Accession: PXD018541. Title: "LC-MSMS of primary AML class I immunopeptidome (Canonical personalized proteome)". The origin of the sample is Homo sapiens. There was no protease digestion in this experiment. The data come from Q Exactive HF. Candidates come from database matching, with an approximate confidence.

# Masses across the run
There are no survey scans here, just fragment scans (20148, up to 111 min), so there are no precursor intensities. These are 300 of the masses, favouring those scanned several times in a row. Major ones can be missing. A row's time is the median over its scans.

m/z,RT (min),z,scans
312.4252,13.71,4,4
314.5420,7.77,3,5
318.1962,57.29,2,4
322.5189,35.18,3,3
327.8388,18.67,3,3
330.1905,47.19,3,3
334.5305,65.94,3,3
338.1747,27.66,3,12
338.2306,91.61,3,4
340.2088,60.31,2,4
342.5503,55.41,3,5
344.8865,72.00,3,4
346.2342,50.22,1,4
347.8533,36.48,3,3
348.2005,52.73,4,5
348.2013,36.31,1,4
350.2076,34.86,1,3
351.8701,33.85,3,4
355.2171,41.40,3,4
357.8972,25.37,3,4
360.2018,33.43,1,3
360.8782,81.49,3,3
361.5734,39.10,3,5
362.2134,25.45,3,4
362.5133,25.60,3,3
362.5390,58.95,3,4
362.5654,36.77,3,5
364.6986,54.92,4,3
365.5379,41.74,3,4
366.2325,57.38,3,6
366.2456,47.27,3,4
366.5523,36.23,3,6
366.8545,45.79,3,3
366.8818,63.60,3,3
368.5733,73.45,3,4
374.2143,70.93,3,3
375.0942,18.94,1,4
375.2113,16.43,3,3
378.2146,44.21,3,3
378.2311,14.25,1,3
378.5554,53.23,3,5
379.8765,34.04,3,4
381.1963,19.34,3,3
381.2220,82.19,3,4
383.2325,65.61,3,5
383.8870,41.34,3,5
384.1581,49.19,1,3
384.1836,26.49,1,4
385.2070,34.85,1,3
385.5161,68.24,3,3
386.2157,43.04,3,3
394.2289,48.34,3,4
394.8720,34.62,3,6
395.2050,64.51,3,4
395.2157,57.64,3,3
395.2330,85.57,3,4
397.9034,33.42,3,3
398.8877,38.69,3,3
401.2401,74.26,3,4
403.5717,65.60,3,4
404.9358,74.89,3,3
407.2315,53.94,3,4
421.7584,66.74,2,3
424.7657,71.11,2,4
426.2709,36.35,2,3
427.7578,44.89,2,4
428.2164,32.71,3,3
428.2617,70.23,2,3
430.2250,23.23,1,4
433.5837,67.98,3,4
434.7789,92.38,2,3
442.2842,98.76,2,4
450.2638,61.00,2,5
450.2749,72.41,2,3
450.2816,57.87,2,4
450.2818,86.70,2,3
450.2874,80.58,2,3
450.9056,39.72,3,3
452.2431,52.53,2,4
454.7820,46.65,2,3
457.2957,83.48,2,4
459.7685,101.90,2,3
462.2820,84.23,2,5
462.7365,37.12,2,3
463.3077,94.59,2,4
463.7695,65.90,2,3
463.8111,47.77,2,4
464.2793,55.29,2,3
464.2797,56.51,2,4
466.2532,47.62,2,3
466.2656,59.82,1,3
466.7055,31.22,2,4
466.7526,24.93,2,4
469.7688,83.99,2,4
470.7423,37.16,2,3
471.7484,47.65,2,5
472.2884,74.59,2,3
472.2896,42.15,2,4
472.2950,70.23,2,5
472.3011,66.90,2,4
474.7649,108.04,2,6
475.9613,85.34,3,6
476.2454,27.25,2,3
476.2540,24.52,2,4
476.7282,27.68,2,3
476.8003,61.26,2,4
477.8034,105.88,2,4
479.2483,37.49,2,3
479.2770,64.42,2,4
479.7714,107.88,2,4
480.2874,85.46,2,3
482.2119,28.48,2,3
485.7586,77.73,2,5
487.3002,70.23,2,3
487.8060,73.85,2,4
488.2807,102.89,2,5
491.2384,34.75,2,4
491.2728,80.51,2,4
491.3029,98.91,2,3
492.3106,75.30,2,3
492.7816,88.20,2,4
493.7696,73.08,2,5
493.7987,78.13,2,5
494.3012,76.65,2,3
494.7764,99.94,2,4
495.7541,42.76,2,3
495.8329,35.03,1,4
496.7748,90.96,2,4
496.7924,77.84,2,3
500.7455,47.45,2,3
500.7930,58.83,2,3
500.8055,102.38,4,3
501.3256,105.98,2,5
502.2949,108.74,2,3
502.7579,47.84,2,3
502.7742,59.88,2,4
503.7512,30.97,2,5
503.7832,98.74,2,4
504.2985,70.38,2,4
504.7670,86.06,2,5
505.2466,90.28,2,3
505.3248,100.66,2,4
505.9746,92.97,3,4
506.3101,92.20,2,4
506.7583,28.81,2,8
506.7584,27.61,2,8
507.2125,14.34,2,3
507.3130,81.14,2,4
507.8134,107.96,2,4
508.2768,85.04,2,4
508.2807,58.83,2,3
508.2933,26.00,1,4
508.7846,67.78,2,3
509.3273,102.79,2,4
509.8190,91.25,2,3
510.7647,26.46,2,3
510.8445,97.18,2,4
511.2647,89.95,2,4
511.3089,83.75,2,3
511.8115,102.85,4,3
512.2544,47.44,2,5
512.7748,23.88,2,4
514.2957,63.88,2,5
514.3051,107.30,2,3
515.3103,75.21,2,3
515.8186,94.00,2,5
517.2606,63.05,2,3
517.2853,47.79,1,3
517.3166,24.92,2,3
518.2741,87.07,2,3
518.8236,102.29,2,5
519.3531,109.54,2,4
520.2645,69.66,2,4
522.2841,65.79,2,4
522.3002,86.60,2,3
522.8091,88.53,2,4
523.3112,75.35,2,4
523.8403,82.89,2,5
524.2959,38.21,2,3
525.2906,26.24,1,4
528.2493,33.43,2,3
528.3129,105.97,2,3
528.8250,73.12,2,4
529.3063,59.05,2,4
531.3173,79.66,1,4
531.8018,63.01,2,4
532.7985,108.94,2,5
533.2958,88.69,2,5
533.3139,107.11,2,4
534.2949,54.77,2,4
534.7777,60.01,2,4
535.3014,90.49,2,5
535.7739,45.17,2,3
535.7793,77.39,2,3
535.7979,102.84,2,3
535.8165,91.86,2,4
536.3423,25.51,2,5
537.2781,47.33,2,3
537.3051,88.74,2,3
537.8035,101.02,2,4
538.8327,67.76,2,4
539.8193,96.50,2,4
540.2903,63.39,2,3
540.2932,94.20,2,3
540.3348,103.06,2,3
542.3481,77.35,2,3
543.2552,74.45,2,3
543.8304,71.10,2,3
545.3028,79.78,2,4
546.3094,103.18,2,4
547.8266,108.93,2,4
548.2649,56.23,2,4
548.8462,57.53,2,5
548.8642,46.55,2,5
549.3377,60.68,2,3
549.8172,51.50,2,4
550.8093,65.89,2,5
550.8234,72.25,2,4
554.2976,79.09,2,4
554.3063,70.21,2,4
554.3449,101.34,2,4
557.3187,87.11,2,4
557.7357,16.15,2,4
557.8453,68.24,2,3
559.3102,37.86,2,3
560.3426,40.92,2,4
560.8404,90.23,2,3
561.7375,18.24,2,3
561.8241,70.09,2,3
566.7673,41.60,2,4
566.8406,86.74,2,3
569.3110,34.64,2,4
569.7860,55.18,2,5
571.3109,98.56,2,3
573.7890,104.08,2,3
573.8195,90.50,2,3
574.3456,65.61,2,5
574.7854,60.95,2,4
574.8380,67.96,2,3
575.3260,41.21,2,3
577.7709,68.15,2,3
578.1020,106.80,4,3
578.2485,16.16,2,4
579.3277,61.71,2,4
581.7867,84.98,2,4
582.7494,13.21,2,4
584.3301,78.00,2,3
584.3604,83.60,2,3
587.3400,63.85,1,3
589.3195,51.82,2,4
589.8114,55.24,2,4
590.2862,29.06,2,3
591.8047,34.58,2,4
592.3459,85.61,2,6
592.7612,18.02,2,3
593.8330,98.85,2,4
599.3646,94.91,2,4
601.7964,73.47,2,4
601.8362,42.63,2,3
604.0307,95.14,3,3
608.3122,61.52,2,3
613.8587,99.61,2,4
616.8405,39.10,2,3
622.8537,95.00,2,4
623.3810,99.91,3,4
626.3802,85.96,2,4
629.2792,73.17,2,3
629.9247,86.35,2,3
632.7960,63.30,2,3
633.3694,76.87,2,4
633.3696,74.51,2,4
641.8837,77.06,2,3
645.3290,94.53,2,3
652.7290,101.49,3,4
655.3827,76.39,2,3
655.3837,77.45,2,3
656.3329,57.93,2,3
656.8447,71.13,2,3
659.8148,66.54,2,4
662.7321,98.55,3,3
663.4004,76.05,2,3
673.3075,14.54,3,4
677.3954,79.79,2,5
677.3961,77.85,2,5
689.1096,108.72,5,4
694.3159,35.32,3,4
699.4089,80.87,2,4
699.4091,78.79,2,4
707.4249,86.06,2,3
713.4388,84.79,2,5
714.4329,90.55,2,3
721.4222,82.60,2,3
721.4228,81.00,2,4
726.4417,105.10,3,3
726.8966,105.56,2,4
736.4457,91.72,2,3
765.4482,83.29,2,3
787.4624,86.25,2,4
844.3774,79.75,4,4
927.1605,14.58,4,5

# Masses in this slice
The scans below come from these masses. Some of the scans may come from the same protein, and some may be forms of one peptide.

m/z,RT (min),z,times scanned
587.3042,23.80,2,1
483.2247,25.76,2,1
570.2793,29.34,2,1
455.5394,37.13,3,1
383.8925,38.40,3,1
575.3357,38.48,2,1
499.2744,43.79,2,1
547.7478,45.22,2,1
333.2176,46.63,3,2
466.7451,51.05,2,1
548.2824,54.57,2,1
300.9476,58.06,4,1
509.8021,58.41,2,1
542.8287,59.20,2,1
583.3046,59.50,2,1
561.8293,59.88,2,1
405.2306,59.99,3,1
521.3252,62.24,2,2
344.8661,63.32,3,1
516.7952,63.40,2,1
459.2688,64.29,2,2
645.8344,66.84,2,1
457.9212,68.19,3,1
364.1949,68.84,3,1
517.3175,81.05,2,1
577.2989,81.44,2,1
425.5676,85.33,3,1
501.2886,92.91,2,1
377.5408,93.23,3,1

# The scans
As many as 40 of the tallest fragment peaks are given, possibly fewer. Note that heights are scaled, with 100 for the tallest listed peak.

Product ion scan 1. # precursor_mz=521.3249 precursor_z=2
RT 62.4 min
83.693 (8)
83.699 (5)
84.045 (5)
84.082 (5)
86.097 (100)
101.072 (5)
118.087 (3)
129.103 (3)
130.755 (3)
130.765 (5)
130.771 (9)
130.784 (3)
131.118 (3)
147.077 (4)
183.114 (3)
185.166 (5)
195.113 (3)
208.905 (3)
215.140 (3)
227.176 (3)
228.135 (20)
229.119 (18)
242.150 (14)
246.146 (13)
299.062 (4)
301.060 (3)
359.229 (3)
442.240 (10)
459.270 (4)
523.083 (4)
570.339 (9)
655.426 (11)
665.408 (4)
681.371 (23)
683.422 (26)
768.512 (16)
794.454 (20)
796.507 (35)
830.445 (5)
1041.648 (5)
Putative peptide: RLGDKILQV, good
Source protein: ELAV-like protein 1 (ELAVL1, Q15717)
Labelled peaks: {"immonium Q-NH3": 84.045, "immonium K-NH3": 84.082, "immonium L/I": 86.097, "immonium Q": 101.072, "y1": 118.087, "int. IL": 227.176, "y2-H2O": 228.135, "y2-NH3": 229.119, "int. LQ": 242.150, "y2": 246.146, "y3": 359.229, "b4": 442.240, "b5": 570.339, "a6": 655.426, "b6-H2O": 665.408, "b6": 683.422, "a7": 768.512, "b7": 796.507, "precursor": 1041.648}

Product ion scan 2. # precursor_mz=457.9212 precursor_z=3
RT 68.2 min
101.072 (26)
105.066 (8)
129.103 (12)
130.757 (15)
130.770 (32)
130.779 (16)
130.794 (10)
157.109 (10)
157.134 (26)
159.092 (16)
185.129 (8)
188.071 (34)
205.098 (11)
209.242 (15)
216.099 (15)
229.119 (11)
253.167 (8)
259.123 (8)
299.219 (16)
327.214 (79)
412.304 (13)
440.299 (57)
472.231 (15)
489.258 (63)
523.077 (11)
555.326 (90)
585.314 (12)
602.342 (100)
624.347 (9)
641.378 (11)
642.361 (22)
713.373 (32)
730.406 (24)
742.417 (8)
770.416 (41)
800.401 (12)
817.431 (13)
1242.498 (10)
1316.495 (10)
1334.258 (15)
Putative peptide: RGIIDSQIRQW, firm
Source protein: Nesprin-1 (SYNE1, Q8NF91)
Labelled peaks: {"immonium Q": 101.072, "immonium W": 159.092, "y1": 205.098, "int. SQ": 216.099, "int. ID": 229.119, "a3": 299.219, "b3": 327.214, "a4": 412.304, "b4": 440.299, "y3-NH3": 472.231, "y3": 489.258, "b5": 555.326, "y4-NH3": 585.314, "y4": 602.342, "b6-H2O": 624.347, "b6": 642.361, "y5-NH3": 713.373, "y5": 730.406, "a7": 742.417, "b7": 770.416, "y6-NH3": 800.401, "y6": 817.431}

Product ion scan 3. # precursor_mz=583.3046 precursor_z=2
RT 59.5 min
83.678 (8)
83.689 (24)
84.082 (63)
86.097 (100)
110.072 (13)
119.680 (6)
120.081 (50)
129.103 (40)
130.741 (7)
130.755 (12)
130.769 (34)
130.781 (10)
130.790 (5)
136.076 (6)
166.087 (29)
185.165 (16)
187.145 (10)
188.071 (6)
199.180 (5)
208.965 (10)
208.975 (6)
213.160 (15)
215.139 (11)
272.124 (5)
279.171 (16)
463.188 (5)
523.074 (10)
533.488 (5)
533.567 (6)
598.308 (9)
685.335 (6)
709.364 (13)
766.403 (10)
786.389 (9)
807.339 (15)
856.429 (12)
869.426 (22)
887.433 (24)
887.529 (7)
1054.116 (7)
Putative peptide: KAFNHSTTLF, firm
Source protein: Zinc finger protein 253 (ZNF253, O75346)
Labelled peaks: {"immonium K-NH3": 84.082, "immonium L/I": 86.097, "immonium H": 110.072, "immonium F": 120.081, "y1": 166.087, "int. TL-CO": 187.145, "int. TL": 215.139, "y2": 279.171, "b5": 598.308, "b6": 685.335, "b7": 786.389, "b8-H2O": 869.426, "b8": 887.433}

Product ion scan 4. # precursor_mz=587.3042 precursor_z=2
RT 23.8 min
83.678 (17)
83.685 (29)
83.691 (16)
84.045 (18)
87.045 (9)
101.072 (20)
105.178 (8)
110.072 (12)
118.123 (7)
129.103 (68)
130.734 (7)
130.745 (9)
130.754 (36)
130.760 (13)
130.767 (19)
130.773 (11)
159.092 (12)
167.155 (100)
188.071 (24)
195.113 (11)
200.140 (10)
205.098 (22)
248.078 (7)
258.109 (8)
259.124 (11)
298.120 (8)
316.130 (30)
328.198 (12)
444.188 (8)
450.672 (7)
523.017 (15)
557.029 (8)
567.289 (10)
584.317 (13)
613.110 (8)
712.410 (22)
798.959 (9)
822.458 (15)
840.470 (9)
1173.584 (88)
Putative peptide: KAQQQKQEW, firm
Source protein: Thioredoxin domain-containing protein 9 (TXNDC9, O14530)
Labelled peaks: {"immonium E-H2O": 84.045, "immonium Q": 101.072, "immonium W": 159.092, "b2": 200.140, "y1": 205.098, "y2-H2O": 316.130, "b3": 328.198, "y3-H2O": 444.188, "b5-NH3": 567.289, "b5": 584.317, "b6": 712.410, "b7-H2O": 822.458, "b7": 840.470}

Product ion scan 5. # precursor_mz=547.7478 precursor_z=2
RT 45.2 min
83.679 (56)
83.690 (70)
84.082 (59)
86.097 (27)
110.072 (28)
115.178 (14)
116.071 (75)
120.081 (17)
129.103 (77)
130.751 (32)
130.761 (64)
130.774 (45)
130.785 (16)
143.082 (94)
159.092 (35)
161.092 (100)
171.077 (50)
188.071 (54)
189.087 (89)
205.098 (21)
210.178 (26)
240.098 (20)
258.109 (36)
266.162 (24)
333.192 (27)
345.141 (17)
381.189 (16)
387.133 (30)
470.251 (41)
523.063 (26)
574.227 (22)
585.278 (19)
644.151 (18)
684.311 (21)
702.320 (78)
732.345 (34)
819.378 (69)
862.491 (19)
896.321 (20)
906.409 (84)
Putative peptide: STSSFDHKW, firm
Source protein: Brefeldin A-inhibited guanine nucleotide-exchange protein 1 (ARFGEF1, Q9Y6D6)
Labelled peaks: {"immonium K-NH3": 84.082, "immonium H": 110.072, "immonium F": 120.081, "immonium W": 159.092, "a2": 161.092, "b2-H2O": 171.077, "b2": 189.087, "y1": 205.098, "b3-H2O": 258.109, "y2": 333.192, "b4-H2O": 345.141, "int. DHK": 381.189, "y3": 470.251, "y4": 585.278, "y5": 732.345, "y6": 819.378, "y7": 906.409}

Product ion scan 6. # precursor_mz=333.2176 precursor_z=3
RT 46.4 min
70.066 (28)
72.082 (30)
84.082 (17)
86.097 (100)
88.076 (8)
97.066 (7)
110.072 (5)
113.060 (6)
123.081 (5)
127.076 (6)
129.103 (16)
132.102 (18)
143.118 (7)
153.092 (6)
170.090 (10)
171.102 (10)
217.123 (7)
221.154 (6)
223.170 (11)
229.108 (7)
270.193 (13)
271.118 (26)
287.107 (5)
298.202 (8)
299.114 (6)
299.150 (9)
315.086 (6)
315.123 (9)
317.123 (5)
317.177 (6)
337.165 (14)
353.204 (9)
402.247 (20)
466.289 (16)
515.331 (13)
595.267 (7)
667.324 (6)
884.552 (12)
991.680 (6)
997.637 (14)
Putative peptide: IRRGIRGGL, good / LRLRRGNL, speculative
The evidence is split between these peptides.
Source protein: Chloride channel protein ClC-Kb (CLCNKB, P51801)
Labelled peaks, taking the likeliest candidate: {"immonium L/I": 86.097, "y1": 132.102, "b2": 270.193, "y4": 402.247, "b4-NH3": 466.289, "y5": 515.331, "y8": 884.552, "precursor": 997.637}

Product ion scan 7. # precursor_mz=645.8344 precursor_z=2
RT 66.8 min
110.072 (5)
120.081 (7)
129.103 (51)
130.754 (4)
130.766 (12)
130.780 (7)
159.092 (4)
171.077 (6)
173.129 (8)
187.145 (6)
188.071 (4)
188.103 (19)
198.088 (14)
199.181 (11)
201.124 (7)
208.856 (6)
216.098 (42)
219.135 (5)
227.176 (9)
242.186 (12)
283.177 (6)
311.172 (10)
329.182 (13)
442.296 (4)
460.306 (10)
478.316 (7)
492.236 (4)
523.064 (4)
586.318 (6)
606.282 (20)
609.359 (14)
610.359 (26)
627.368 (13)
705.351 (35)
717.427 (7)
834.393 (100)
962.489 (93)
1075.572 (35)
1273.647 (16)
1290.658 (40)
Putative peptide: NTLKEVNMRW, firm
Source protein: Nesprin-1 (SYNE1, Q8NF91)
Labelled peaks: {"immonium W": 159.092, "a2": 188.103, "b2-H2O": 198.088, "b2": 216.098, "int. LK": 242.186, "b3-H2O": 311.172, "b3": 329.182, "y3": 492.236, "b5": 586.318, "y4": 606.282, "y5": 705.351, "y6": 834.393, "y7": 962.489, "y8": 1075.572, "precursor": 1290.658}

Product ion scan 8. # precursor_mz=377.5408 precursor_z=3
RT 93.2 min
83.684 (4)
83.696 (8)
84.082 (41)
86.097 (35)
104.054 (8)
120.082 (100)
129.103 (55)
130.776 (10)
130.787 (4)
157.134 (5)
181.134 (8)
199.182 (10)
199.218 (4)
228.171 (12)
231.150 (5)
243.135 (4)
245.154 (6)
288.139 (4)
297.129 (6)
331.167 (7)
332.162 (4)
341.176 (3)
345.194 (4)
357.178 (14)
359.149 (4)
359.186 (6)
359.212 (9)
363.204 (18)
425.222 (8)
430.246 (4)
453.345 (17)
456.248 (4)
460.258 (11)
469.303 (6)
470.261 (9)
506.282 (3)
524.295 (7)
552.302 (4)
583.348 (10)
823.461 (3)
Putative peptide: KSFPFVKMF, firm
Source protein: Collagen alpha-6(VI) chain (COL6A6, A6NMZ7)
Labelled peaks: {"immonium K-NH3": 84.082, "immonium M": 104.054, "immonium F": 120.082, "y2": 297.129, "int. SFP": 332.162, "b3-H2O": 345.194, "int. VKM": 359.212, "b3": 363.204, "y3": 425.222, "b4": 460.258, "y4-H2O": 506.282, "y4": 524.295}

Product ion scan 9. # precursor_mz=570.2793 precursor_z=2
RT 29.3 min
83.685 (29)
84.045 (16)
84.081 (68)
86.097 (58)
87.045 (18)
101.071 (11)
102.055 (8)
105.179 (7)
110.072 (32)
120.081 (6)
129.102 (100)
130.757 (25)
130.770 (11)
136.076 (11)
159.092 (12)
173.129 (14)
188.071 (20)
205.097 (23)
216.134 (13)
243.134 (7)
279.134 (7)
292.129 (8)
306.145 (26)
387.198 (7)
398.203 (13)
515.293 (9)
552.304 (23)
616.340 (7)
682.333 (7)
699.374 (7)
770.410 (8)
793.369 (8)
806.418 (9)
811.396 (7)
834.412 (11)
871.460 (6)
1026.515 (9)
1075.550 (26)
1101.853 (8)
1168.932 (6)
Putative peptide: RTEKTM[Oxidation]ATW, good
Source protein: Pericentriolar material 1 protein (PCM1, Q15154)
Labelled peaks: {"immonium E-H2O": 84.045, "immonium K-NH3": 84.081, "immonium E": 102.055, "immonium W": 159.092, "y1": 205.097, "y2": 306.145, "b3": 387.198, "b4": 515.293, "b5": 616.340, "b6-CH4SO": 699.374, "b7-CH4SO": 770.410, "a7": 806.418, "b7": 834.412, "b8-CH4SO": 871.460}

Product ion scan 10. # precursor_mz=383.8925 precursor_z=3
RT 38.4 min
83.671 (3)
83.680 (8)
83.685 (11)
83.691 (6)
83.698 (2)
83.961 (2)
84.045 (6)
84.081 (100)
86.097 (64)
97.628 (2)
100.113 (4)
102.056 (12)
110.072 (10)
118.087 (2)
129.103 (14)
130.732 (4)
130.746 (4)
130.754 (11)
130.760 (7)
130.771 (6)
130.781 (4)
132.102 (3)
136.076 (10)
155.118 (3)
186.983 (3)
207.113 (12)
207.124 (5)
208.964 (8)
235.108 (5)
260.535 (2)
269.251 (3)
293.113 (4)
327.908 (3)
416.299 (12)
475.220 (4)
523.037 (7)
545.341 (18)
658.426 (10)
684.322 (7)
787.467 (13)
Putative peptide: KAYEIEKRL, good / FSKEELRKL, speculative
The evidence is split between these peptides.
Source protein: Histone lysine demethylase PHF8 (PHF8, Q9UPP1)
Labelled peaks, taking the likeliest candidate: {"immonium E-H2O": 84.045, "immonium K-NH3": 84.081, "immonium L/I": 86.097, "immonium E": 102.056, "y1": 132.102, "immonium Y": 136.076, "y3": 416.299, "b4-NH3": 475.220, "y4": 545.341, "y5": 658.426, "y6": 787.467}

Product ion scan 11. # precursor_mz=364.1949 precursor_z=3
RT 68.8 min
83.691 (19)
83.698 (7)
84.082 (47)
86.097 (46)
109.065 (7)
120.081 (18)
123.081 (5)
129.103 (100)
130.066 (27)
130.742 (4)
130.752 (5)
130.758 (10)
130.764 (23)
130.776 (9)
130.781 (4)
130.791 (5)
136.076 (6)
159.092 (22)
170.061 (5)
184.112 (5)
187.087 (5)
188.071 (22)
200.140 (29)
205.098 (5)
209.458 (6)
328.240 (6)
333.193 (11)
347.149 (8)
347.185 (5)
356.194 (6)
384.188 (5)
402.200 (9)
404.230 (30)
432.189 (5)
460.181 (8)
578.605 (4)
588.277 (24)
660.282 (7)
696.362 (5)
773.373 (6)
Putative peptide: KTGDWVAKW, firm
Source protein: Isoaspartyl peptidase/L-asparaginase (ASRGL1, Q7L266)
Labelled peaks: {"immonium K-NH3": 84.082, "immonium W": 159.092, "y1-H2O": 187.087, "y1": 205.098, "y2": 333.193, "b4-H2O": 384.188, "b4": 402.200, "y3": 404.230, "b5": 588.277}

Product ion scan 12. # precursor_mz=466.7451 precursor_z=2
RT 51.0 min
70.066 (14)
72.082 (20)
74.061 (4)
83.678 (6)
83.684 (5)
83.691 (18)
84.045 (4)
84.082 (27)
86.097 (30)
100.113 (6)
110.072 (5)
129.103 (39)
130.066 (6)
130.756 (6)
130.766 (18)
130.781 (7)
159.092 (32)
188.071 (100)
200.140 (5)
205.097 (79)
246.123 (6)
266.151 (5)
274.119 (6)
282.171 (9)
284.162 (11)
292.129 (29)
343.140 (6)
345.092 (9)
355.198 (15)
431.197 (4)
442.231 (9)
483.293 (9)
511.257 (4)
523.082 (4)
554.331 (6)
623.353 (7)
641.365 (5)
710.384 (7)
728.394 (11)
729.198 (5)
Putative peptide: KAPSVASSW, firm
Source protein: Pleckstrin homology domain-containing family A member 2 (PLEKHA2, Q9HB19)
Labelled peaks: {"immonium P": 70.066, "immonium V": 72.082, "immonium K-NH3": 84.082, "immonium W": 159.092, "b2": 200.140, "y1": 205.097, "int. PSV-H2O": 266.151, "y2-H2O": 274.119, "int. PSV": 284.162, "y2": 292.129, "int. APSV": 355.198, "int. PSVAS": 442.231, "b5": 483.293, "b6": 554.331, "b7-H2O": 623.353, "b7": 641.365, "b8-H2O": 710.384, "b8": 728.394}

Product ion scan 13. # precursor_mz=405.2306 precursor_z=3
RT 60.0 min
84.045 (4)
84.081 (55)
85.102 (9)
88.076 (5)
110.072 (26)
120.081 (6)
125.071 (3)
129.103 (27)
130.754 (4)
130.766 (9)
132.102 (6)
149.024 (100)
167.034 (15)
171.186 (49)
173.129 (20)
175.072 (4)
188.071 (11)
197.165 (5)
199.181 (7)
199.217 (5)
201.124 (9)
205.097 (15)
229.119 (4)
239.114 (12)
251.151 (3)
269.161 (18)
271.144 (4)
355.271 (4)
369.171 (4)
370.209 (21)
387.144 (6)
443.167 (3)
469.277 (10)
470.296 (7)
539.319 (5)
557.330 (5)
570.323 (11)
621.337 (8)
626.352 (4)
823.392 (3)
Putative peptide: KLLDSSTVTHL, firm
Source protein: Proteasome subunit alpha type-6 (PSMA6, P60900)
Labelled peaks: {"immonium K-NH3": 84.081, "immonium H": 110.072, "y1": 132.102, "y2-H2O": 251.151, "y2": 269.161, "b3": 355.271, "y3": 370.209, "y4": 469.277, "b4": 470.296, "b5-H2O": 539.319, "b5": 557.330, "y5": 570.323, "b6-H2O": 626.352}

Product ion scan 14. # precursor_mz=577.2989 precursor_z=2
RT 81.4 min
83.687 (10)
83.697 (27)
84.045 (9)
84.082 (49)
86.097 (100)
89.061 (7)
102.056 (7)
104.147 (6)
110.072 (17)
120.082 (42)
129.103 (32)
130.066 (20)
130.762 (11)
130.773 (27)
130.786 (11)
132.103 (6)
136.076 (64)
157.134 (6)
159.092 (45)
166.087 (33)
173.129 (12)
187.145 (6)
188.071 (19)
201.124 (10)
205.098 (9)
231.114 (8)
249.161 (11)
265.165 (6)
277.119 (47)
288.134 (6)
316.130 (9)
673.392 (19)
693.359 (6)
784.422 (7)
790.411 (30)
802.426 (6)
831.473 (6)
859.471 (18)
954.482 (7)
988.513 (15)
Putative peptide: KSKESIWEF, good
Source protein: H(+)/Cl(-) exchange transporter 4 (CLCN4, P51793)
Labelled peaks: {"immonium E-H2O": 84.045, "immonium K-NH3": 84.082, "immonium L/I": 86.097, "immonium E": 102.056, "immonium F": 120.082, "immonium W": 159.092, "y1": 166.087, "int. SI-CO": 173.129, "int. SI": 201.124, "y2-H2O": 277.119, "int. WE-CO": 288.134, "int. WE": 316.130, "b6": 673.392, "a7": 831.473, "b7": 859.471, "b8": 988.513}

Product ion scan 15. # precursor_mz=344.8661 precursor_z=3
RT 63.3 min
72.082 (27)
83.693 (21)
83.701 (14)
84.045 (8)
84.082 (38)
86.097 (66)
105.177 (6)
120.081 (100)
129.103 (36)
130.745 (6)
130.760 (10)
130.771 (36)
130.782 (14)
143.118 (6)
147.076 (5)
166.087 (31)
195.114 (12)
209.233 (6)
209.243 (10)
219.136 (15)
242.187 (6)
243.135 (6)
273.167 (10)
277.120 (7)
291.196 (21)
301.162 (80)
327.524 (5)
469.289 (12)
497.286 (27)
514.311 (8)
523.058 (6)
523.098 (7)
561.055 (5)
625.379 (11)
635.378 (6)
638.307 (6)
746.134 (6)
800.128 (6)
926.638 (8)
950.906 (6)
Putative peptide: RSGPVKLEF, firm
Source protein: Transforming acidic coiled-coil-containing protein 3 (TACC3, Q9Y6A5)
Labelled peaks: {"immonium V": 72.082, "immonium E-H2O": 84.045, "immonium K-NH3": 84.082, "immonium L/I": 86.097, "immonium F": 120.081, "y1": 166.087, "int. KL": 242.187, "int. LE": 243.135, "a3": 273.167, "y2-H2O": 277.120, "b3": 301.162, "a5": 469.289, "b5": 497.286, "b6": 625.379, "y5": 635.378}

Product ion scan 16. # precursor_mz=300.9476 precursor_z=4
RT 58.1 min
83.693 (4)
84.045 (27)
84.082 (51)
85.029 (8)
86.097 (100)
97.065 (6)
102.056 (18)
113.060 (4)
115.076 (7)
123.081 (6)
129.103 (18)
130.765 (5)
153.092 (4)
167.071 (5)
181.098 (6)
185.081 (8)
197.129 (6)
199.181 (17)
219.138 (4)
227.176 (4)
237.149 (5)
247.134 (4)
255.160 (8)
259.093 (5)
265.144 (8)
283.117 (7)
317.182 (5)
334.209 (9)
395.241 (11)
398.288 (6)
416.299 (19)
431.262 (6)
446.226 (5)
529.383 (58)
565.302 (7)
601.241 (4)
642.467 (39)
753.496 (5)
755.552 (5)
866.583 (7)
Putative peptide: KSTELLIRKL, firm
Source protein: Histone H3.3 (H3-3A, P84243) (or a close relative)
Labelled peaks: {"immonium E-H2O": 84.045, "immonium K-NH3": 84.082, "immonium L/I": 86.097, "immonium E": 102.056, "int. LL-CO": 199.181, "int. LL": 227.176, "b3": 317.182, "y3-H2O": 398.288, "y3": 416.299, "b4": 446.226, "y4": 529.383, "y5": 642.467, "y6": 755.552, "y7-H2O": 866.583}

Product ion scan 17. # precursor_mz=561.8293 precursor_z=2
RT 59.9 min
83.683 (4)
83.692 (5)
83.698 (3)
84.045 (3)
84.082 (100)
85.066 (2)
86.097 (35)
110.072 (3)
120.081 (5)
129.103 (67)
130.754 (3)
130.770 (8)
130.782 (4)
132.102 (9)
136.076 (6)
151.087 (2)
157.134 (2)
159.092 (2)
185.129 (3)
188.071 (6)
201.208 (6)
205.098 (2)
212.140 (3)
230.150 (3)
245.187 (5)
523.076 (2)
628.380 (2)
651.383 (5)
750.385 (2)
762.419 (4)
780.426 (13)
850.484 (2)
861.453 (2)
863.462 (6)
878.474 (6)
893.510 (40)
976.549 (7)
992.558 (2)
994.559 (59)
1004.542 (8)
Putative peptide: KTLERSYLL, firm
Source protein: Ribonucleoside-diphosphate reductase large subunit (RRM1, P23921)
Labelled peaks: {"immonium E-H2O": 84.045, "immonium K-NH3": 84.082, "immonium L/I": 86.097, "y1": 132.102, "immonium Y": 136.076, "b2-H2O": 212.140, "b2": 230.150, "y2": 245.187, "b5": 628.380, "y5": 651.383, "y6-H2O": 762.419, "y6": 780.426, "a7": 850.484, "b7-NH3": 861.453, "b7": 878.474, "y7": 893.510, "y8-H2O": 976.549, "y8": 994.559}

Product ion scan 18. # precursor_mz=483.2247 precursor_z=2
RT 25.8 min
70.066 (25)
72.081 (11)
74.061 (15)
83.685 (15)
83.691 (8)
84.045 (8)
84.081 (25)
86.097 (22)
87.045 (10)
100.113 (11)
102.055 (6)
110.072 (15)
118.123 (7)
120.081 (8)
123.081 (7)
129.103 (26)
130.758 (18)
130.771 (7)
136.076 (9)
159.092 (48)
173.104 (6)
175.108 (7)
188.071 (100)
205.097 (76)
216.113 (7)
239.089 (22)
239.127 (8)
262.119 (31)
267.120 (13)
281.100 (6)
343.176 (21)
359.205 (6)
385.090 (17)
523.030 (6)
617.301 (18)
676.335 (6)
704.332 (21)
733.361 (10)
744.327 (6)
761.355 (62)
Putative peptide: TTRSGNSGW, firm
Source protein: Trinucleotide repeat-containing gene 6C protein (TNRC6C, Q9HCJ0)
Labelled peaks: {"a1": 74.061, "immonium W": 159.092, "a2": 175.108, "y1": 205.097, "y2": 262.119, "b3": 359.205, "b6": 617.301, "a7": 676.335, "b7": 704.332, "a8": 733.361, "b8-NH3": 744.327, "b8": 761.355}

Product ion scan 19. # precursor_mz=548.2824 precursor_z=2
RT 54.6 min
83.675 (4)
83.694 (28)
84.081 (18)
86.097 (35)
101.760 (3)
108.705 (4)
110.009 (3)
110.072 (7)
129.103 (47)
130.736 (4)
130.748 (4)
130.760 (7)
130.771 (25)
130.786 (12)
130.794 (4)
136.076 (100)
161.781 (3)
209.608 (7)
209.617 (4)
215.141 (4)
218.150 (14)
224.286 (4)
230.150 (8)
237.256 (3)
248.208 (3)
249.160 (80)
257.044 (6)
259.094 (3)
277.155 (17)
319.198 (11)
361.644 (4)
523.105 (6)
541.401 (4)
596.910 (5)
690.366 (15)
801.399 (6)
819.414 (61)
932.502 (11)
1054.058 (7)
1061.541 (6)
Putative peptide: YLEEELTKA, firm
Source protein: Inositol-trisphosphate 3-kinase A (ITPKA, P23677) (or a close relative)
Labelled peaks: {"immonium K-NH3": 84.081, "immonium L/I": 86.097, "immonium Y": 136.076, "int. LT": 215.141, "y2": 218.150, "int. TK": 230.150, "a2": 249.160, "int. EE": 259.094, "b2": 277.155, "y3": 319.198, "y6": 690.366, "y7-H2O": 801.399, "y7": 819.414, "y8": 932.502}

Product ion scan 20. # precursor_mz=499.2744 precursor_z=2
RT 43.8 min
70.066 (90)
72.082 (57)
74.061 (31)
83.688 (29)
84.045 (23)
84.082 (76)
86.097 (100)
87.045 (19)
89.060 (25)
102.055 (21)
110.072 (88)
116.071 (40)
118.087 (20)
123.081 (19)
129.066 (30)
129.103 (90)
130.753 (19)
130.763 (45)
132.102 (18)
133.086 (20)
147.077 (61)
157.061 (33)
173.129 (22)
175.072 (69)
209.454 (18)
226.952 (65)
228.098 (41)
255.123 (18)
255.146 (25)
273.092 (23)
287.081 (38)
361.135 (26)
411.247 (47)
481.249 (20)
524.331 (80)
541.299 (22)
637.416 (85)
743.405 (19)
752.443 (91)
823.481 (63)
Putative peptide: SSADLIRHV, firm
Source protein: Histone H4 transcription factor (HINFP, Q9BQA5)
Labelled peaks: {"immonium V": 72.082, "immonium L/I": 86.097, "immonium H": 110.072, "y1": 118.087, "a2": 147.077, "b2-H2O": 157.061, "b2": 175.072, "b3-H2O": 228.098, "y2": 255.146, "b4": 361.135, "y3": 411.247, "y4": 524.331, "y5": 637.416, "b7": 743.405, "y6": 752.443, "y7": 823.481}

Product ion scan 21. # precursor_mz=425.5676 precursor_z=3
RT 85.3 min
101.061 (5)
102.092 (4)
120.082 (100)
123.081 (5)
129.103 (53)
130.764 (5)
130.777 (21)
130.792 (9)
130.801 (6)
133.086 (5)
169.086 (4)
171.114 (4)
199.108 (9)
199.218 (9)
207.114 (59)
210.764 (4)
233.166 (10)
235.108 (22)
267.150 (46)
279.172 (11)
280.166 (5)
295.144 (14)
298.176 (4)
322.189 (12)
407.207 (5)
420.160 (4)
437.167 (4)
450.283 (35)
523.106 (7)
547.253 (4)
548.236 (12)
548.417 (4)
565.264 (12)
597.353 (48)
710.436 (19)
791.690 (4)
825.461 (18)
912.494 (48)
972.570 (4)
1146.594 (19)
Putative peptide: KSFSDLFKRF, firm
Source protein: Transforming acidic coiled-coil-containing protein 3 (TACC3, Q9Y6A5)
Labelled peaks: {"immonium F": 120.082, "b2-NH3": 199.108, "int. SF-CO": 207.114, "int. SF": 235.108, "y2": 322.189, "int. SFSD": 437.167, "y3": 450.283, "b5-H2O": 547.253, "b5-NH3": 548.236, "b5": 565.264, "y4": 597.353, "y5": 710.436, "y6": 825.461, "y7": 912.494, "y9": 1146.594}

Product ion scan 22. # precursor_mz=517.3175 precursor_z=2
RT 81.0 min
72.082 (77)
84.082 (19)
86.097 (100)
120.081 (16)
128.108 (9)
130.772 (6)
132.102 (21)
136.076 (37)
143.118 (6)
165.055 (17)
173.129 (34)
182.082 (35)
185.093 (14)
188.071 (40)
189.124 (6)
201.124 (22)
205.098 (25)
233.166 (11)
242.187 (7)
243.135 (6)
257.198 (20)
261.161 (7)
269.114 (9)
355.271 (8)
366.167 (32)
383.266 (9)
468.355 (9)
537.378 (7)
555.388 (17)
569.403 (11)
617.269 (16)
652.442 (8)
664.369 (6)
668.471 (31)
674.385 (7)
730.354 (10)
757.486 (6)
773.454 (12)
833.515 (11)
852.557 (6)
Putative peptide: VTLKILPSY, firm
Source protein: Protein PALS2 (PALS2, Q9NZW5)
Labelled peaks: {"immonium V": 72.082, "immonium K-NH3": 84.082, "immonium L/I": 86.097, "immonium Y": 136.076, "a2": 173.129, "y1": 182.082, "int. PS": 185.093, "b2": 201.124, "int. LK": 242.187, "y2": 269.114, "int. LKI": 355.271, "y3": 366.167, "b7 2+": 383.266, "int. LKIL": 468.355, "b5-H2O": 537.378, "b5": 555.388, "b6": 668.471, "y7": 833.515, "b8": 852.557}

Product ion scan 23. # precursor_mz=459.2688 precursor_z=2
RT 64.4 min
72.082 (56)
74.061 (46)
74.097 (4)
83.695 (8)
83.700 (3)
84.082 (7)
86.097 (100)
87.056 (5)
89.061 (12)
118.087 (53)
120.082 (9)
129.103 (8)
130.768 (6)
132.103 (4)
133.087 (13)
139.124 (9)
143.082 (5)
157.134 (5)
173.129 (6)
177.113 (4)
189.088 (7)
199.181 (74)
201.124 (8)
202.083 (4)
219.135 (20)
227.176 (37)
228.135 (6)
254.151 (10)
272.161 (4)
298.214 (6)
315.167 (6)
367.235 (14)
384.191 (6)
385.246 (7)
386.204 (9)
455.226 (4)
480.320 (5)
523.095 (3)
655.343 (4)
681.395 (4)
Putative peptide: LLASINSTV, firm
Source protein: DNA damage-binding protein 1 (DDB1, Q16531)
Labelled peaks: {"immonium V": 72.082, "immonium T": 74.061, "immonium L/I": 86.097, "immonium N": 87.056, "y1": 118.087, "int. ST": 189.088, "a2": 199.181, "y2-H2O": 201.124, "int. NS": 202.083, "y2": 219.135, "b2": 227.176, "int. IN": 228.135, "int. LAS-H2O": 254.151, "int. LAS": 272.161, "b3": 298.214, "int. SIN": 315.167, "b4-H2O": 367.235, "b4": 385.246, "int. ASIN": 386.204, "b5-H2O": 480.320, "b7-H2O": 681.395}

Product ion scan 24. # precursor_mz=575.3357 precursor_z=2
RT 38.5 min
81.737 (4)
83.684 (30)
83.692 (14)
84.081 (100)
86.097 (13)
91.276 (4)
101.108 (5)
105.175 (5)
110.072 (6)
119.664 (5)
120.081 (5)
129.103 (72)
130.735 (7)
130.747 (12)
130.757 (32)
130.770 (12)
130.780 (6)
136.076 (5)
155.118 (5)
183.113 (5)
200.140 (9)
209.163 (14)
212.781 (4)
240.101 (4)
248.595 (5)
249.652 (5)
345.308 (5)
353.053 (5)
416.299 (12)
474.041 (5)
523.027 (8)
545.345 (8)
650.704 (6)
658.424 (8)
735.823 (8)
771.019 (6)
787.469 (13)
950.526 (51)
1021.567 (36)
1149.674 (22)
The same neutral mass as scan 10, at another charge and at about the same time. Shared peaks include that scan's y3, y4, y5 and y6.
Putative peptide: KAYEIEKRL, firm
Source protein: Histone lysine demethylase PHF8 (PHF8, Q9UPP1)
Labelled peaks: {"immonium K-NH3": 84.081, "immonium L/I": 86.097, "a1": 101.108, "immonium Y": 136.076, "b2-NH3": 183.113, "b2": 200.140, "y3": 416.299, "y4": 545.345, "y5": 658.424, "y6": 787.469, "y7": 950.526, "y8": 1021.567}

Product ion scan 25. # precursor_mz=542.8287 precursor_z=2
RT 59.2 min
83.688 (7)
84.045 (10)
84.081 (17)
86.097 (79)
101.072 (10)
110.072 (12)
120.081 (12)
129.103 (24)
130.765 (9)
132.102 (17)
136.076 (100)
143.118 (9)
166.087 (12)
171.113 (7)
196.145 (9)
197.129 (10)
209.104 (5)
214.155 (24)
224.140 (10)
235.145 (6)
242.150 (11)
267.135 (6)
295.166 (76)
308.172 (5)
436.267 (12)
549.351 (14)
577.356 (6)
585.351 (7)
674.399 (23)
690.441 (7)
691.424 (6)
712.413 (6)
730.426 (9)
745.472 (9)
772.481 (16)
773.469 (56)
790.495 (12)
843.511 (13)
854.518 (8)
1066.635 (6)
Putative peptide: QLIKHAVYL, firm
Source protein: Amyloid protein-binding protein 2 (APPBP2, Q92624)
Labelled peaks: {"immonium Q-NH3": 84.045, "immonium K-NH3": 84.081, "immonium L/I": 86.097, "a1": 101.072, "immonium H": 110.072, "y1": 132.102, "immonium Y": 136.076, "int. AV-CO": 143.118, "int. AV": 171.113, "int. HA": 209.104, "a2": 214.155, "b2-H2O": 224.140, "b2": 242.150, "y2": 295.166, "int. HAV": 308.172, "int. KHAV": 436.267, "b6-NH3": 674.399, "b6": 691.424, "y6": 730.426, "b7-H2O": 772.481, "b7-NH3": 773.469, "b7": 790.495, "y7": 843.511}

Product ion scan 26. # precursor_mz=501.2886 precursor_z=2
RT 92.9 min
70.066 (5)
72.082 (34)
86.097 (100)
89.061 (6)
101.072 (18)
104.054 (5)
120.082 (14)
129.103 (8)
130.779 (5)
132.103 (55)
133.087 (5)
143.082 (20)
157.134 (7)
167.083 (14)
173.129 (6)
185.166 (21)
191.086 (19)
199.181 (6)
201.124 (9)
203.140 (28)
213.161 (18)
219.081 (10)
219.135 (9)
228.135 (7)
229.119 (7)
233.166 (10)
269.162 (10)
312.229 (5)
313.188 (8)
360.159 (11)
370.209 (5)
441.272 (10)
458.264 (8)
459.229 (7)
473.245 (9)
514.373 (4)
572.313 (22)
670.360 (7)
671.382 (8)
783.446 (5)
Putative peptide: VLVEMVQAL, firm
Source protein: Serine palmitoyltransferase 1 (SPTLC1, O15269)
Labelled peaks: {"immonium V": 72.082, "immonium L/I": 86.097, "immonium Q": 101.072, "immonium M": 104.054, "y1": 132.103, "a2": 185.166, "int. VE-CO": 201.124, "y2": 203.140, "b2": 213.161, "int. VQ": 228.135, "int. VE": 229.119, "b3": 312.229, "y3-H2O": 313.188, "int. VEM": 360.159, "b4": 441.272, "int. VEMV": 459.229, "int. LVEM": 473.245, "b5": 572.313, "b6": 671.382}

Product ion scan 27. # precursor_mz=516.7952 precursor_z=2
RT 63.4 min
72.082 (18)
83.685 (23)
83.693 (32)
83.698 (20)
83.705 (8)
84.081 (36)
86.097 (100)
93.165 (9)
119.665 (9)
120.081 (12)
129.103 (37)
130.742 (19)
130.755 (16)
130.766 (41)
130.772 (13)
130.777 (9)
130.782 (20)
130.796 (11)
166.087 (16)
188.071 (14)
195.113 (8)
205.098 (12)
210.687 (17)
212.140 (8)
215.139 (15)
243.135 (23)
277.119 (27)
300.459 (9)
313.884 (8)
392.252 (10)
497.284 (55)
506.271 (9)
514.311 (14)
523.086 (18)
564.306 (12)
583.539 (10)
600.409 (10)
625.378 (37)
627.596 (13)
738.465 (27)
The same neutral mass as scan 15, in a different charge state and at about the same time. Recurring here: that scan's b5, b6 and y1.
Putative peptide: RSGPVKLEF, firm
Source protein: Transforming acidic coiled-coil-containing protein 3 (TACC3, Q9Y6A5)
Labelled peaks: {"immonium V": 72.082, "immonium K-NH3": 84.081, "immonium L/I": 86.097, "immonium F": 120.081, "y1": 166.087, "y2-H2O": 277.119, "b5": 497.284, "b6": 625.378, "b7": 738.465}

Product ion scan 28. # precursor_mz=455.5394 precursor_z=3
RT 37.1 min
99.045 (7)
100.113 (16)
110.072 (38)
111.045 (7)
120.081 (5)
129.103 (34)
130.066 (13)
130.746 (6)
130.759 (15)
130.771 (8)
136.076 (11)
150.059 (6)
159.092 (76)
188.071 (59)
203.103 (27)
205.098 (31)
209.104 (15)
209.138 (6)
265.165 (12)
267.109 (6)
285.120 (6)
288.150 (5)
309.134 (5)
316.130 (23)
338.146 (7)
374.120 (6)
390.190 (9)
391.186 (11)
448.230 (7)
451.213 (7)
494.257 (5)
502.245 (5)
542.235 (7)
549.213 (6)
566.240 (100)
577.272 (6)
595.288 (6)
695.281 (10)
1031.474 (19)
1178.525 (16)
Putative peptide: RMYDEKAHEW, firm
Source protein: Kelch-like protein 13 (KLHL13, Q9P2N7)
Labelled peaks: {"immonium H": 110.072, "immonium Y": 136.076, "immonium W": 159.092, "y1": 205.098, "int. AH": 209.104, "int. HE": 267.109, "b2": 288.150, "y2-H2O": 316.130, "int. AHE": 338.146, "y6-H2O 2+": 391.186, "b3": 451.213, "y4": 542.235, "b4-NH3": 549.213, "b4": 566.240, "b5": 695.281, "b8": 1031.474}

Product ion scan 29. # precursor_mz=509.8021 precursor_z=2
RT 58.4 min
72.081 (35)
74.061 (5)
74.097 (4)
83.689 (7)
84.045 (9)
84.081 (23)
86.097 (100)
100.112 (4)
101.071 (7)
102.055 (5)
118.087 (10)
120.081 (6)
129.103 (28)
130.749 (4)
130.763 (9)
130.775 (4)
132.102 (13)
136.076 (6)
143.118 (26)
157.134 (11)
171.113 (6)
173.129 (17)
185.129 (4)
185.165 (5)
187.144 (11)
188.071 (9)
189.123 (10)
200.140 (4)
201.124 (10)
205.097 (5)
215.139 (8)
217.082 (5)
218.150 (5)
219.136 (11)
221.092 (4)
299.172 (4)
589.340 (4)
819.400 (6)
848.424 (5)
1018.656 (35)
Putative peptide: ITM[Oxidation]KVIQGL, good / TIGIFGLGAGI, speculative
The evidence is split between these peptides.
Source protein: Ribonucleoside-diphosphate reductase large subunit (RRM1, P23921)
Labelled peaks, taking the likeliest candidate: {"immonium V": 72.081, "immonium T": 74.061, "immonium Q-NH3": 84.045, "immonium K-NH3": 84.081, "immonium L/I": 86.097, "immonium Q": 101.071, "y1": 132.102, "y2-H2O": 171.113, "a2": 187.144, "y2": 189.123, "b2": 215.139, "y3-H2O": 299.172, "b5": 589.340}

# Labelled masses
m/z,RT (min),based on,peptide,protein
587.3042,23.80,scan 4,KAQQQKQEW,TXNDC9
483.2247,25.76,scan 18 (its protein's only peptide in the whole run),TTRSGNSGW,TNRC6C (rests on one peptide)
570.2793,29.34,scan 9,RTEKTM[Oxidation]ATW,PCM1
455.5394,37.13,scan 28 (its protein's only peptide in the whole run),RMYDEKAHEW,KLHL13 (rests on one peptide)
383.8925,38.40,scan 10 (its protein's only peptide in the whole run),KAYEIEKRL,PHF8 (rests on one peptide)
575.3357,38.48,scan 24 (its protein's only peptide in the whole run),KAYEIEKRL,PHF8 (rests on one peptide)
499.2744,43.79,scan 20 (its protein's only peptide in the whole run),SSADLIRHV,HINFP (rests on one peptide)
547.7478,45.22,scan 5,STSSFDHKW,ARFGEF1
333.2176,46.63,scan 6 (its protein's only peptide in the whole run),IRRGIRGGL,CLCNKB (rests on one peptide)
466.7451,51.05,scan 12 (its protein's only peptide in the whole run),KAPSVASSW,PLEKHA2 (rests on one peptide)
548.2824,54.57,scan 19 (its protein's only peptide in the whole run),YLEEELTKA,ITPKA (or a close relative) (rests on one peptide)
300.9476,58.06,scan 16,KSTELLIRKL,H3-3A (or a close relative)
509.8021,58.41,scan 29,ITM[Oxidation]KVIQGL,RRM1
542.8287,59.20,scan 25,QLIKHAVYL,APPBP2
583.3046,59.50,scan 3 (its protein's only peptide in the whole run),KAFNHSTTLF,ZNF253 (rests on one peptide)
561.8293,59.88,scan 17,KTLERSYLL,RRM1
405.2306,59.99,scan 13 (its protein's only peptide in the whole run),KLLDSSTVTHL,PSMA6 (rests on one peptide)
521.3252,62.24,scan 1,RLGDKILQV,ELAVL1
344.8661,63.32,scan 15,RSGPVKLEF,TACC3
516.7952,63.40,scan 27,RSGPVKLEF,TACC3
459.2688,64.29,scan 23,LLASINSTV,DDB1
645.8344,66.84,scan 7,NTLKEVNMRW,SYNE1
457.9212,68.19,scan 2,RGIIDSQIRQW,SYNE1
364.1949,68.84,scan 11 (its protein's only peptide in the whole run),KTGDWVAKW,ASRGL1 (rests on one peptide)
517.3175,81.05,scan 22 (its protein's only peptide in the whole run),VTLKILPSY,PALS2 (rests on one peptide)
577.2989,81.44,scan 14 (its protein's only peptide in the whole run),KSKESIWEF,CLCN4 (rests on one peptide)
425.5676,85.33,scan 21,KSFSDLFKRF,TACC3
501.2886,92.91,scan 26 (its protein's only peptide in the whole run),VLVEMVQAL,SPTLC1 (rests on one peptide)
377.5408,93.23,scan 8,KSFPFVKMF,COL6A6

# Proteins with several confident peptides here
- Scans 2 and 7: 2 peptides of Nesprin-1 (SYNE1, Q8NF91). These scans cover residues 7211-7220 and 7555-7565 of its 8797 residues.
- Scans 15, 21 and 27: 2 peptides of Transforming acidic coiled-coil-containing protein 3 (TACC3, Q9Y6A5). These scans cover residues 332-340 and 720-729 of its 838 residues.
- Scans 17 and 29: 2 peptides of Ribonucleoside-diphosphate reductase large subunit (RRM1, P23921). These scans cover residues 39-47 and 149-157 of its 792 residues.